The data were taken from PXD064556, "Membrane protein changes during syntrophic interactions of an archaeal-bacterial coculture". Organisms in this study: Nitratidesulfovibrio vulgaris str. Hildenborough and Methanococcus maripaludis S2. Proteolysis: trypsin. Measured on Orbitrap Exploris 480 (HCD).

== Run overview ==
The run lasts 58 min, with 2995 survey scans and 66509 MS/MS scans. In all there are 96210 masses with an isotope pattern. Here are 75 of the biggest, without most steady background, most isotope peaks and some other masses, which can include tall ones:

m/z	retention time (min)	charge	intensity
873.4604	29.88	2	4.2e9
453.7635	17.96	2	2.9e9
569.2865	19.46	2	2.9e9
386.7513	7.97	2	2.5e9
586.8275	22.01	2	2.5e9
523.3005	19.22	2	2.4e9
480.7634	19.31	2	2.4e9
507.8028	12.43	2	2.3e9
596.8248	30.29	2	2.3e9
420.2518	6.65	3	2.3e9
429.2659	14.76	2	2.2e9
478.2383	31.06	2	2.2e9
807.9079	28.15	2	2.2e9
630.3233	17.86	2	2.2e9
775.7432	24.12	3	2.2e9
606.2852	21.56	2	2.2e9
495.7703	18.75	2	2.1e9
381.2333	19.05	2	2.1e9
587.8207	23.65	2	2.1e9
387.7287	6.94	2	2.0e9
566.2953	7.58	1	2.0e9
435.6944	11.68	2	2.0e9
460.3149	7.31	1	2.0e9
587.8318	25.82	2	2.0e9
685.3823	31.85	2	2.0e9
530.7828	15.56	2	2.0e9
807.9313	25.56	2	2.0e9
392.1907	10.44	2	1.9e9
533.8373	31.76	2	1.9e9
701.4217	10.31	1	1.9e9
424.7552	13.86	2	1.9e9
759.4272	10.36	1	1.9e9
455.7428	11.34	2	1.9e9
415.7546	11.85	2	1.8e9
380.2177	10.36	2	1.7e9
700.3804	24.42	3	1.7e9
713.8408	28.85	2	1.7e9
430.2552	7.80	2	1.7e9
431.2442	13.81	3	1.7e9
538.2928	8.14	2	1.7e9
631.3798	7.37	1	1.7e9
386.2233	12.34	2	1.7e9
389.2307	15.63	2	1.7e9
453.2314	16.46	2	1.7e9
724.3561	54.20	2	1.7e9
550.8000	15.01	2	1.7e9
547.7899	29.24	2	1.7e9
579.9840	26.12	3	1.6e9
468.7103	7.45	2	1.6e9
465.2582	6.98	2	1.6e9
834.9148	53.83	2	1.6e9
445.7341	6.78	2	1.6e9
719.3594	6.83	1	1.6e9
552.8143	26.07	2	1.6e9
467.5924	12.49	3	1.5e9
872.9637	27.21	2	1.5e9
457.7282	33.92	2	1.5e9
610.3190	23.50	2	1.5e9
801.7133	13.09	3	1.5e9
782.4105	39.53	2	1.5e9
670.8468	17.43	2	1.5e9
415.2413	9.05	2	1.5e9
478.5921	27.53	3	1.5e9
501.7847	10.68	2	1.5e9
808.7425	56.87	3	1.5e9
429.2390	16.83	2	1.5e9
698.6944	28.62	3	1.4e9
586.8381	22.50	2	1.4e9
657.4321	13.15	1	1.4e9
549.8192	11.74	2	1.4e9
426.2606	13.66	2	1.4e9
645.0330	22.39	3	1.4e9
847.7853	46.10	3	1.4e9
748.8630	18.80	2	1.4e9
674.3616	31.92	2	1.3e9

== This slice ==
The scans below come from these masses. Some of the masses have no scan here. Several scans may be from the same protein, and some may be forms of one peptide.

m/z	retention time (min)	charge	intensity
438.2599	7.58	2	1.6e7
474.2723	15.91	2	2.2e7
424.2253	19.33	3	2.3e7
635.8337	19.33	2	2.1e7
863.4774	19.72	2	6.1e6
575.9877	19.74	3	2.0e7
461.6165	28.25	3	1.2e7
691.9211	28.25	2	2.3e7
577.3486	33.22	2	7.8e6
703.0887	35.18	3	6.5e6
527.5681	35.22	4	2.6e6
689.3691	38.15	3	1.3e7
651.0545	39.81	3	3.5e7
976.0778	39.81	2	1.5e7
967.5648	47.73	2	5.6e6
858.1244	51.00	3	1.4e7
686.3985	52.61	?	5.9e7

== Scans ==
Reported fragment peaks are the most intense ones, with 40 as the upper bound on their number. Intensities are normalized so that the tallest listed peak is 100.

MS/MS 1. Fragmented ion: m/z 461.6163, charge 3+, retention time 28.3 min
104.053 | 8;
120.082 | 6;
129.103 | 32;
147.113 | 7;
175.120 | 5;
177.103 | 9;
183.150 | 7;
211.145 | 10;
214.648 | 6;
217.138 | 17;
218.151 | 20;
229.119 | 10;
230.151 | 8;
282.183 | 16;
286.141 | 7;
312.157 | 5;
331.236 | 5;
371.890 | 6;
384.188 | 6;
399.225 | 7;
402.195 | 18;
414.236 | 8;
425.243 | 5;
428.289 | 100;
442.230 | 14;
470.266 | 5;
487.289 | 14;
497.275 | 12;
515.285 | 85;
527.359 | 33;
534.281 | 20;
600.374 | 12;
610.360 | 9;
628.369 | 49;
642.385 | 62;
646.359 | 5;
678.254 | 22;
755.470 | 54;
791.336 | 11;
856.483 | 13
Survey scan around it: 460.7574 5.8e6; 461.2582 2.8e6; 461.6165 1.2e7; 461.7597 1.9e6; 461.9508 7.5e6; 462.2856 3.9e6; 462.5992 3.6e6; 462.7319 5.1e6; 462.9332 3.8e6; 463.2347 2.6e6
Peak annotations: y1-H2O 129.103, y1 147.113, int(PL-CO) 183.150, int(PL) 211.145, y4(2+) 214.648, y2 218.151, int(DI) 229.119, b2 230.151, int(PLA) 282.183, int(GDI) 286.141, int(DVP) 312.157, y3 331.236, b4-H2O 384.188, int(GDII) 399.225, int(KGDI) 414.236, int(LDVP) 425.243, y4 428.289, a5 487.289, b5-H2O 497.275, b5 515.285, y5 527.359, a6 600.374, b6-H2O 610.360, b6 628.369, y6 642.385, y7 755.470, b8 856.483
Call: TKGDIILDVPLAK
ID confidence: 99%

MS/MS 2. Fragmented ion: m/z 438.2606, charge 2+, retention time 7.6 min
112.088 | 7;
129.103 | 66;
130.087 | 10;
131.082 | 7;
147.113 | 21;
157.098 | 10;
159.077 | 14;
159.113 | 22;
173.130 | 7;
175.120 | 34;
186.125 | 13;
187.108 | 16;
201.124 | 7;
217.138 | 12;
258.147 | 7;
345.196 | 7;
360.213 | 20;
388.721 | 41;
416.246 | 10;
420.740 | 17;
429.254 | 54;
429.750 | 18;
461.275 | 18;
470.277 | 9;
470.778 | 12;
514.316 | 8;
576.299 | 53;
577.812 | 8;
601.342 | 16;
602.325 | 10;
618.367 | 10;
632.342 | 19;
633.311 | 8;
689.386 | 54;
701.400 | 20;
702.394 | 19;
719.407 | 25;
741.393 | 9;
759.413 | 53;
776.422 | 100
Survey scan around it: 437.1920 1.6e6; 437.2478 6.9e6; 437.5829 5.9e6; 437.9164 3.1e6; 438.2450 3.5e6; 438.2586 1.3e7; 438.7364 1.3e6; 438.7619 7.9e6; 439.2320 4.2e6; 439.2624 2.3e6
Peak annotations: immonium R-NH3 112.088, a2 129.103, int(GT-CO) 131.082, b2 157.098, int(GT) 159.077, int(SL-CO) 173.130, y1 175.120, int(SL) 201.124, b3 258.147, y6(2+) 360.213, y7(2+) 388.721, precursor-H2O(2+) 429.254, precursor-NH3(2+) 429.750, y4-NH3 514.316, y5-NH3 601.342, y5 618.367, b7 701.400, y6-NH3 702.394, y6 719.407, y7-NH3 759.413, y7 776.422
Call: VGTSSLRR
ID confidence: 70%
Close rivals: VGTSSIRR (confidence 25%)
These differ only by I and L, which have the same mass.

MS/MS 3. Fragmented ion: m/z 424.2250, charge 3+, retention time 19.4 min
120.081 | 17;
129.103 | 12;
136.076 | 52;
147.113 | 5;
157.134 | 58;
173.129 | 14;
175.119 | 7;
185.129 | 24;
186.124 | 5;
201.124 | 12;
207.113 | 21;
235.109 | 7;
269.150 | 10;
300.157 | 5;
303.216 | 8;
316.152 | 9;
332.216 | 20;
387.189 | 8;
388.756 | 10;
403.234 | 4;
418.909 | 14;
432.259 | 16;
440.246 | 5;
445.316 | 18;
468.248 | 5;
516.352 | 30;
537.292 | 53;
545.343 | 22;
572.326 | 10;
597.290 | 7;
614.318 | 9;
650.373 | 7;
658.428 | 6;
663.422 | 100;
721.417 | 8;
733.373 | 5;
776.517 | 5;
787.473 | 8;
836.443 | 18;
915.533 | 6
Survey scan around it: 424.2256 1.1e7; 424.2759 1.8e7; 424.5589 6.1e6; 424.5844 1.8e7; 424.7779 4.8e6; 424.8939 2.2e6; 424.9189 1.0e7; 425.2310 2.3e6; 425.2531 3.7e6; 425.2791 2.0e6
Peak annotations: immonium Y 136.076, y1 175.119, a2 207.113, b2 235.109, y5(2+) 269.150, int(LDA) 300.157, int(SLD) 316.152, int(ASLD) 387.189, y5 537.292, y6 650.373, y7 721.417, y8 836.443
Call: YASLDALPHGAR
ID confidence: 99%
Further peaks fit a co-eluting peptide: KDIQELLEKR (3+, m/z 424.58): y2 303.216, y3 432.259, y4 545.343, b5 614.318, y5 658.428, y6 787.473, y7 915.533

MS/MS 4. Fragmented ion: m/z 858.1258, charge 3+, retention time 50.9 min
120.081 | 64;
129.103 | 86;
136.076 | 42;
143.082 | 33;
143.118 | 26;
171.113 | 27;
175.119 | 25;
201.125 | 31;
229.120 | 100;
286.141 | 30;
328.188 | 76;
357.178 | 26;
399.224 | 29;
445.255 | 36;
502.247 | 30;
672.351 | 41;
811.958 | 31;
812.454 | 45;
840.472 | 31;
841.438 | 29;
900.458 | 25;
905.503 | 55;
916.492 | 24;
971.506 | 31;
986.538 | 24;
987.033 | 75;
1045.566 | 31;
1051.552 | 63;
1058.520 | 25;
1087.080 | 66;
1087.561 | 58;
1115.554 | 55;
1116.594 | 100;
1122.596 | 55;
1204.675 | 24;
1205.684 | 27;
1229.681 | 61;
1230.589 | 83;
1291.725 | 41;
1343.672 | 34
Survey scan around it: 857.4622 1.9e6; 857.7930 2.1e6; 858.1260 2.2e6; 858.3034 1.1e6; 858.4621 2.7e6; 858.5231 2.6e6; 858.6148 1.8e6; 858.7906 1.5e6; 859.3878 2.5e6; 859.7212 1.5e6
Peak annotations: immonium F 120.081, y1-H2O 129.103, a2 143.118, b2 171.113, int(LDG) 286.141, int(LLDG) 399.224, y4 502.247, y6 672.351, y8 900.458, y9 971.506, b9 1045.566, y10 1058.520, y11 1115.554, b10 1116.594, b11 1229.681, y12 1230.589, y13 1343.672
Call: GLFVKEIEEALLDGSADLAVHSMK
ID confidence: 90%

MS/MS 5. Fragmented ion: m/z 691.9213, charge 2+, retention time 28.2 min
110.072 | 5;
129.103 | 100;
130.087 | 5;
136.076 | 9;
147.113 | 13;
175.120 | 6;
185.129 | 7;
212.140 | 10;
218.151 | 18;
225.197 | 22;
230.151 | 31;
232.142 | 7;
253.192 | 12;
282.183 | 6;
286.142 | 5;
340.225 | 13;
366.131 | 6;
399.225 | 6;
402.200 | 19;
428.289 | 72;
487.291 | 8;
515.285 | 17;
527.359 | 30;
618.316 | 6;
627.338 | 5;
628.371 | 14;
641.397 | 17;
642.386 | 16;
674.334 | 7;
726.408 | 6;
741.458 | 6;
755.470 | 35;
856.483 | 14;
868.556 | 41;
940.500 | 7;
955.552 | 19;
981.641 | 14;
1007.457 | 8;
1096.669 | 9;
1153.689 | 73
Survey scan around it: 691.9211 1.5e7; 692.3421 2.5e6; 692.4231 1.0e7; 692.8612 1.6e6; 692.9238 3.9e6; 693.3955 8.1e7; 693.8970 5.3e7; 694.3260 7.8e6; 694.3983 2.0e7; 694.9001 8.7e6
Same neutral mass as scan 1, at another charge and at about the same time. Recurring here: scan 1's b6, b8, y1, y2, y4, y5, y6 and y7.
Peak annotations: y1-H2O 129.103, y1-NH3 130.087, y1 147.113, int(LA) 185.129, b2-H2O 212.140, y2 218.151, b2 230.151, int(PLA) 282.183, int(GDI) 286.142, int(GDII) 399.225, b4 402.200, y4 428.289, a5 487.291, b5 515.285, y5 527.359, b6 628.371, y12(2+) 641.397, y6 642.386, b7 741.458, y7 755.470, b8 856.483, y8 868.556, b9 955.552, y9 981.641, y10 1096.669, y11 1153.689
Call: TKGDIILDVPLAK
ID confidence: 99%

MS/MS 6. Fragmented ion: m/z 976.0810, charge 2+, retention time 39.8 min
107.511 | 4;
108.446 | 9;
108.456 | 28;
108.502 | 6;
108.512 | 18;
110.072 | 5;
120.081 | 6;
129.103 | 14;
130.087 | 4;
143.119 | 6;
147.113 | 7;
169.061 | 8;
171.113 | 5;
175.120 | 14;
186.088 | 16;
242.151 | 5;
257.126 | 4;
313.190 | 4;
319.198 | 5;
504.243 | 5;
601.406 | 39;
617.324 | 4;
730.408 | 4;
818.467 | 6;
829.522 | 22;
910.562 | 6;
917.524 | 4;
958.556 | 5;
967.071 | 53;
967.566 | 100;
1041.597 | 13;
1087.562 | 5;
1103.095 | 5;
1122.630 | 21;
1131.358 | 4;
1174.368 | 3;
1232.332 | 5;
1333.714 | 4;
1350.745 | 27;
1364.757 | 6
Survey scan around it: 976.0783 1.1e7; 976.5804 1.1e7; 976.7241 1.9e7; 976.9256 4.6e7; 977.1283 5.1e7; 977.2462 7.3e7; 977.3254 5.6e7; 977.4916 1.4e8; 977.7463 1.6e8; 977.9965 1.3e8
Peak annotations: y1 175.120, int(QL) 242.151, y5 601.406, y7 829.522, b8 910.562, precursor-H2O(2+) 967.071, precursor-NH3(2+) 967.566, y9 1041.597, b10 1122.630, b12-NH3 1333.714, b12 1350.745
Call: QSQLLALRPDLDIISLR
ID confidence: 90%

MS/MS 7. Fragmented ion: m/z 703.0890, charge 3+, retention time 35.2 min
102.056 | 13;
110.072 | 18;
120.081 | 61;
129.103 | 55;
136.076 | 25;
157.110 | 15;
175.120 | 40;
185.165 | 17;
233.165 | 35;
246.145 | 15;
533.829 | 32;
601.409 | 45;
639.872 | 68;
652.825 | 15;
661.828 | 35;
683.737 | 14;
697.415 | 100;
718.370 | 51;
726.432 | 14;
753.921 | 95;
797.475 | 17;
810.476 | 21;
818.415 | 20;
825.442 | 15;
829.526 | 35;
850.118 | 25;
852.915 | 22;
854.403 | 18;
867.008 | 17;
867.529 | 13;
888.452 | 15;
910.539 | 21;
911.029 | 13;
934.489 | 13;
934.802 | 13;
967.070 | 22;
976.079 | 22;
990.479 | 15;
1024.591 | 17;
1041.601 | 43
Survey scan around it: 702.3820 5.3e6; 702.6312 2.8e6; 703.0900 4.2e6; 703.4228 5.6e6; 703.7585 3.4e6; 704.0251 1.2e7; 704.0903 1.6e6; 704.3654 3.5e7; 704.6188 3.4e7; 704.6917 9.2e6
Compared with scan 6, this peptide measures about 156.10 Da heavier. The peaks in common include that scan's y1, y5, y7 and y9.
Peak annotations: y1-H2O 157.110, y1 175.120, b9(2+) 533.829, y5 601.409, b11(2+) 639.872, precursor-NH3(3+) 697.415, b6 726.432, b13(2+) 753.921, b7 797.475, b14(2+) 810.476, y7 829.526, b15(2+) 867.008, b8 910.539, b17(2+) 967.070, y17(2+) 976.079, y9-NH3 1024.591, y9 1041.601
Call: RQSQLLALRPDLDIISLR
ID confidence: 99%

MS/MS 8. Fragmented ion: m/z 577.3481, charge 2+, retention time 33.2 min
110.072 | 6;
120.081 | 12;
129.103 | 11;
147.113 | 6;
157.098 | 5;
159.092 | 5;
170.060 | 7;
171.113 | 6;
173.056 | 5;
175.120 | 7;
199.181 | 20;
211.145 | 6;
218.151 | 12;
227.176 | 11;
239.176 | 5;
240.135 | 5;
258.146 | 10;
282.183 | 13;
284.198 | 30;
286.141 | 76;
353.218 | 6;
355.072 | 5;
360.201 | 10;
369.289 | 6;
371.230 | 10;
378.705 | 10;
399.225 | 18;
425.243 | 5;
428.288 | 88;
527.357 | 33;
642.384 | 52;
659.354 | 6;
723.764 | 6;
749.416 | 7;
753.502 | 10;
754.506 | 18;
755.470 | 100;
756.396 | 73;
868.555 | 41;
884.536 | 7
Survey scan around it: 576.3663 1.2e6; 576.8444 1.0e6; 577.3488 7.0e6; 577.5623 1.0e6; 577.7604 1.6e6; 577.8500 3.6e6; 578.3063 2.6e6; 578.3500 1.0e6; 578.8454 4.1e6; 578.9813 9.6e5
Against scan 1, this peptide measures about 229.15 Da lighter. Recurring here: that scan's y1, y2, y4, y5, y6 and y7. Moved by the same mass: that scan's b5 to 286.141 (b3 here), b6 to 399.225 (b4 here).
Peak annotations: y1-H2O 129.103, y1 147.113, b2 173.056, int(II-CO) 199.181, int(PL) 211.145, y2 218.151, int(II) 227.176, a3 258.146, int(PLA) 282.183, b3 286.141, a4 371.230, b4 399.225, int(LDVP) 425.243, y4 428.288, y5 527.357, y6 642.384, y7 755.470, y8 868.555
Call: GDIILDVPLAK
ID confidence: 99%

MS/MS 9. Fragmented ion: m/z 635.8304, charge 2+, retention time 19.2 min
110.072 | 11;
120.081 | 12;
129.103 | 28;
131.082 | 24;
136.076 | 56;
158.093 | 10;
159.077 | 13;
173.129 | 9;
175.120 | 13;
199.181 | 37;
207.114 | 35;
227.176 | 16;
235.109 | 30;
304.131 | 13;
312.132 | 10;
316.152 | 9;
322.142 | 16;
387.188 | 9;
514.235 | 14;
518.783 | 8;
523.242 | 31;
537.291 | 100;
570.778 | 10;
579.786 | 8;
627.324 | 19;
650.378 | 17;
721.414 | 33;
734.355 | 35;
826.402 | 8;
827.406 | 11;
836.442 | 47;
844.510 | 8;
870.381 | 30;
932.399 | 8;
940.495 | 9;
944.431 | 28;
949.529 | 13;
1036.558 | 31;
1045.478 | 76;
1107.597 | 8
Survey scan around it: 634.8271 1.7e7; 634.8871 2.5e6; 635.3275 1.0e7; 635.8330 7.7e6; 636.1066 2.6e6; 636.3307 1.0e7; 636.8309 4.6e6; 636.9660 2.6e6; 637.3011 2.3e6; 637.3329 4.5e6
The same neutral mass as scan 3, at another charge and at about the same time. The peaks in common include scan 3's b2, y1, y5, y6, y7 and y8.
Peak annotations: immonium H 110.072, int(AS-CO) 131.082, immonium Y 136.076, y1-NH3 158.093, int(AS) 159.077, y1 175.120, a2 207.114, b2 235.109, b3-H2O 304.131, int(SLD) 316.152, b3 322.142, int(ASLD) 387.188, y10(2+) 518.783, y5 537.291, precursor-NH3(2+) 627.324, y6 650.378, y7 721.414, y8 836.442, y9 949.529, y10 1036.558, y11 1107.597
Call: YASLDALPHGAR
ID confidence: 90%

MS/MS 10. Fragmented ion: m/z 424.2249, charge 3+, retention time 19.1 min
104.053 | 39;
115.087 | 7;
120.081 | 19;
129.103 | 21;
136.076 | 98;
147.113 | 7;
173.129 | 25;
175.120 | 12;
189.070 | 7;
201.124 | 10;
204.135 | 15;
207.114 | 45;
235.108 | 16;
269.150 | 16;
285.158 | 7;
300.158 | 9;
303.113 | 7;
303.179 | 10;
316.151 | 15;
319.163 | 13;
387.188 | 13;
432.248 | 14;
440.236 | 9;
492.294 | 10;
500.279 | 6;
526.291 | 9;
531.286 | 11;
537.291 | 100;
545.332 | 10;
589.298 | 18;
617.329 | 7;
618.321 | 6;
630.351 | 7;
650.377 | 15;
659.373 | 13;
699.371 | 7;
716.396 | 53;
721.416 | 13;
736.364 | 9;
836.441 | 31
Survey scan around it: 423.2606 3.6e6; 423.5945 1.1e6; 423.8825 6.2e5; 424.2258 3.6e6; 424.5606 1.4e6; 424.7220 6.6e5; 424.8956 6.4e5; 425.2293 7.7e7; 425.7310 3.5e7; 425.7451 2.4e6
The same precursor as scan 3 and at about the same time. The peaks in common include that scan's b2, y1, y5, y5(2+), y6, y7 and y8.
Peak annotations: immonium Y 136.076, int(SL-CO) 173.129, y1 175.120, int(SL) 201.124, a2 207.114, b2 235.108, y5(2+) 269.150, int(LDA) 300.158, y3 303.179, int(SLD) 316.151, int(ASLD) 387.188, y4 440.236, y5 537.291, y6 650.377, y7 721.416, y8 836.441
Call: YASLDALPHGAR
ID confidence: 99%

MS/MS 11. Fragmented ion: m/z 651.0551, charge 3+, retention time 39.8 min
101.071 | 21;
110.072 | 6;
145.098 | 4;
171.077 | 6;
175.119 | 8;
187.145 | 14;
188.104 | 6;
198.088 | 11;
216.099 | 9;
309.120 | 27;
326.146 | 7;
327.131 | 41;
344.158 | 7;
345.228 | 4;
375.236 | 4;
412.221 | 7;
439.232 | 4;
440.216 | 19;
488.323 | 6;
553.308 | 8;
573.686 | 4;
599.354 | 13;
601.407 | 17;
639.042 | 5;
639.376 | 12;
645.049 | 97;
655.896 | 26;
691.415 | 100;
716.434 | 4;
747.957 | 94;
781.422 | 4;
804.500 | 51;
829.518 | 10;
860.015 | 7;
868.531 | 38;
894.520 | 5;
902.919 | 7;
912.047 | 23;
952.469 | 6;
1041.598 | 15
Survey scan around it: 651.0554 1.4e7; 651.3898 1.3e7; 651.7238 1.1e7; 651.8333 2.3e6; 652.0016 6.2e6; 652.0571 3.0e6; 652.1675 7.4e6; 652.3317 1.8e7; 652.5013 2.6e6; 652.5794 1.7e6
The same neutral mass as scan 6, at another charge and at about the same time. Shared peaks include that scan's y1, y5, y7 and y9.
Peak annotations: a1 101.071, y1 175.119, a2 188.104, b2-H2O 198.088, b2 216.099, b3-H2O 326.146, b3-NH3 327.131, b3 344.158, y3 375.236, b4-H2O 439.232, b4-NH3 440.216, y4 488.323, y10(2+) 599.354, y5 601.407, precursor-H2O(3+) 645.049, y11(2+) 655.896, y12(2+) 691.415, y6 716.434, y13(2+) 747.957, y14(2+) 804.500, y7 829.518, y15-NH3(2+) 860.015, y15(2+) 868.531, y16(2+) 912.047, y9 1041.598
Call: QSQLLALRPDLDIISLR
ID confidence: 99%

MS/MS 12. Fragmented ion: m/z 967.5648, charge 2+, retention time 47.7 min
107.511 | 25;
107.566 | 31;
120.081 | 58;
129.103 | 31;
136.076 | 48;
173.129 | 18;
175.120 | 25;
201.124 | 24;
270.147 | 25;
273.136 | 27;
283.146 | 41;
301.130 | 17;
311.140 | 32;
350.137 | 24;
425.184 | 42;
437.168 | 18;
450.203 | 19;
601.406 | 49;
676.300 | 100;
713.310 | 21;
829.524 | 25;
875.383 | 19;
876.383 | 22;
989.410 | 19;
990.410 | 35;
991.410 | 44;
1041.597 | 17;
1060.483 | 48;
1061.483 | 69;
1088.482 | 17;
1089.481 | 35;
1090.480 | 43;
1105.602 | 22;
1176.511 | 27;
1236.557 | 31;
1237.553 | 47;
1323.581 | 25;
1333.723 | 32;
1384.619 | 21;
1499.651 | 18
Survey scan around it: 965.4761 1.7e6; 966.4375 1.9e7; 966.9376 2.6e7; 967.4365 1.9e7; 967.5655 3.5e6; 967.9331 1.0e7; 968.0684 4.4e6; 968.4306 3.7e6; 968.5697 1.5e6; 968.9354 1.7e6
Compared with scan 11, the neutral mass is about 17.03 Da lighter. Recurring here: scan 11's y1, y5, y7 and y9.
Peak annotations: y1 175.120, y5 601.406, y7 829.524, y9 1041.597, b10 1105.602, b12 1333.723
Call: (pyro)-QSQLLALRPDLDIISLR
ID confidence: 90%

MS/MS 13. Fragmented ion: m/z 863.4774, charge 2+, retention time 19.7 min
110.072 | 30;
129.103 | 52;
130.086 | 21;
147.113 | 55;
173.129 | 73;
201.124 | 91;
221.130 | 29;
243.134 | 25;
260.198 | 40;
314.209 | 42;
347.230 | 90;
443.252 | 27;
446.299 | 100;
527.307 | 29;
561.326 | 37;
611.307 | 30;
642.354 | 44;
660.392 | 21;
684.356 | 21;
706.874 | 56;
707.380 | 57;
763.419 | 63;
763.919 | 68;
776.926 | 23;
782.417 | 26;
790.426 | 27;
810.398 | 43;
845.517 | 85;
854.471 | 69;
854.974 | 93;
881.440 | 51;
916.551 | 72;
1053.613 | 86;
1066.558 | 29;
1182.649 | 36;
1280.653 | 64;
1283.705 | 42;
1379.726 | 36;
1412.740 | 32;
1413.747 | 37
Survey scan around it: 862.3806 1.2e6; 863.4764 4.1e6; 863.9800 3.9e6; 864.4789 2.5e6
Peak annotations: immonium H 110.072, y1-H2O 129.103, y1-NH3 130.086, y1 147.113, a2 173.129, b2 201.124, int(IE) 243.134, y2 260.198, b3 314.209, y3 347.230, b4 443.252, y4 446.299, y10(2+) 527.307, y5 561.326, y12(2+) 642.354, y6 660.392, y13(2+) 706.874, y13(2+)+i 707.380, y14(2+) 763.419, y14(2+)+i 763.919, b15(2+) 790.426, b7 810.398, y8 845.517, precursor-H2O(2+) 854.471, precursor-H2O(2+)+i 854.974, b8 881.440, y9 916.551, y10 1053.613, b10 1066.558, y11 1182.649, b12 1280.653, y12 1283.705, b13 1379.726, y13 1412.740, y13+i 1413.747
Call: SLIETEHAGKVDVSLK
ID confidence: 99%

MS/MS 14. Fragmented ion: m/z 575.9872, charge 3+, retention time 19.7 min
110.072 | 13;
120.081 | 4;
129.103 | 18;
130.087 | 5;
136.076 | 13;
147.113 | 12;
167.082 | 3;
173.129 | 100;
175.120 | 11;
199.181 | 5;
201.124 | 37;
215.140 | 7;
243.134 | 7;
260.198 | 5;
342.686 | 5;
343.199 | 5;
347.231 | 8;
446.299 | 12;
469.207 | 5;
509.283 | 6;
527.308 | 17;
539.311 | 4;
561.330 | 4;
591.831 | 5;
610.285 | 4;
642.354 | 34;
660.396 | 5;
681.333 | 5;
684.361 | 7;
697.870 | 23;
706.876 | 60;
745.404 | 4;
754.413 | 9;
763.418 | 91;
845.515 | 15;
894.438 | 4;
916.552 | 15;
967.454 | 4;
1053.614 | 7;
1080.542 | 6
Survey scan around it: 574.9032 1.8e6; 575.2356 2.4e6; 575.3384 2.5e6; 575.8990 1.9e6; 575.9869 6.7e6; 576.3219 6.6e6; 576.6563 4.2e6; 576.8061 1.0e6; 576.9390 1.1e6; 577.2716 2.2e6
Same neutral mass as scan 13, at another charge and at about the same time. Recurring here: scan 13's y6, y8, y9, y10, y10(2+), y12(2+), y13(2+) and y14(2+).
Peak annotations: immonium H 110.072, y1-H2O 129.103, y1-NH3 130.087, y1 147.113, a2 173.129, b2 201.124, y4-NH3(2+) 215.140, int(IE) 243.134, y2 260.198, int(KVD) 343.199, y3 347.231, y4 446.299, y14(3+) 509.283, y10(2+) 527.308, y5 561.330, y11(2+) 591.831, y12(2+) 642.354, y6 660.396, y13-H2O(2+) 697.870, y13(2+) 706.876, y14-H2O(2+) 754.413, y14(2+) 763.418, y8 845.515, y9 916.552, y10 1053.614
Call: SLIETEHAGKVDVSLK
ID confidence: 99%

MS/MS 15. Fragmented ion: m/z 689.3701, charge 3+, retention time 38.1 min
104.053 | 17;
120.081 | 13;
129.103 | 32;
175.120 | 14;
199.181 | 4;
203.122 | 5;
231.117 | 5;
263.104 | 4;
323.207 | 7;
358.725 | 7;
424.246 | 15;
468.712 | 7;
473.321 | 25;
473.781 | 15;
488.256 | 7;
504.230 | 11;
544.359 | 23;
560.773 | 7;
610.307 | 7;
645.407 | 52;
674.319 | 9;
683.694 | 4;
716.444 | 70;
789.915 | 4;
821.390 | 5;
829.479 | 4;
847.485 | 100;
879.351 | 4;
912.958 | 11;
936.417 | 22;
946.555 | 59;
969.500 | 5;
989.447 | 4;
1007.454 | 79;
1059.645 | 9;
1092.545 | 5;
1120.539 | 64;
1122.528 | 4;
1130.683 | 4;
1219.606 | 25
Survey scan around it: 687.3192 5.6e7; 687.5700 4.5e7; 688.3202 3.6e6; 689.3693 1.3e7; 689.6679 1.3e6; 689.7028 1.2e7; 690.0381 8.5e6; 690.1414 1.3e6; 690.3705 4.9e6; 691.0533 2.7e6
Peak annotations: immonium M 104.053, immonium F 120.081, y1 175.120, int(VM-CO) 203.122, int(VM) 231.117, int(FD) 263.104, y6(2+) 323.207, y7(2+) 358.725, y8(2+) 424.246, b8(2+) 468.712, y4 473.321, y9(2+) 473.781, b4 488.256, b9(2+) 504.230, y5 544.359, b10(2+) 560.773, b11(2+) 610.307, y6 645.407, b6 674.319, precursor-NH3(3+) 683.694, y7 716.444, y15(2+) 789.915, b7 821.390, y8-H2O 829.479, y8 847.485, y17(2+) 912.958, b8 936.417, y9 946.555, y18(2+) 969.500, b9-H2O 989.447, b9 1007.454, y10 1059.645, a10 1092.545, b10 1120.539, y11 1130.683, b11 1219.606
Call: KLMDGEFDAIVMATAGLKR
ID confidence: 99%

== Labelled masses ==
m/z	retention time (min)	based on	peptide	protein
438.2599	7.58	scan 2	VGTSSLRR (I or L uncertain)	hemC
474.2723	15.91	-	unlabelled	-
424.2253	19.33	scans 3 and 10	YASLDALPHGAR	hemC
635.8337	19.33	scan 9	YASLDALPHGAR	hemC
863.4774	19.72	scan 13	SLIETEHAGKVDVSLK	hemC
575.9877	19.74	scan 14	SLIETEHAGKVDVSLK	hemC
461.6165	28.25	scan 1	TKGDIILDVPLAK	hemC
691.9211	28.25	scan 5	TKGDIILDVPLAK	hemC
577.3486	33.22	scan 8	GDIILDVPLAK	hemC
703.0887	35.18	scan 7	RQSQLLALRPDLDIISLR	hemC
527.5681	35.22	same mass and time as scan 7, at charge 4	RQSQLLALRPDLDIISLR	hemC
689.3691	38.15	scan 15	KLMDGEFDAIVMATAGLKR	hemC
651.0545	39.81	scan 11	QSQLLALRPDLDIISLR	hemC
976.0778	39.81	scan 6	QSQLLALRPDLDIISLR	hemC
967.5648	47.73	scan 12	(pyro)-QSQLLALRPDLDIISLR	hemC
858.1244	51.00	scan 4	GLFVKEIEEALLDGSADLAVHSMK	hemC
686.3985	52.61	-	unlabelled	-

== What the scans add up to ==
- Scans 1, 2, 3, 4, 5, 6, 7, 8, 9, 10, 11, 12, 13, 14 and 15: 9 peptides of Porphobilinogen deaminase (hemC, Q72AV0, Nitratidesulfovibrio vulgaris). These scans cover residues 23-38, 42-54, 59-82, 112-148 and 157-175 of its 315 residues.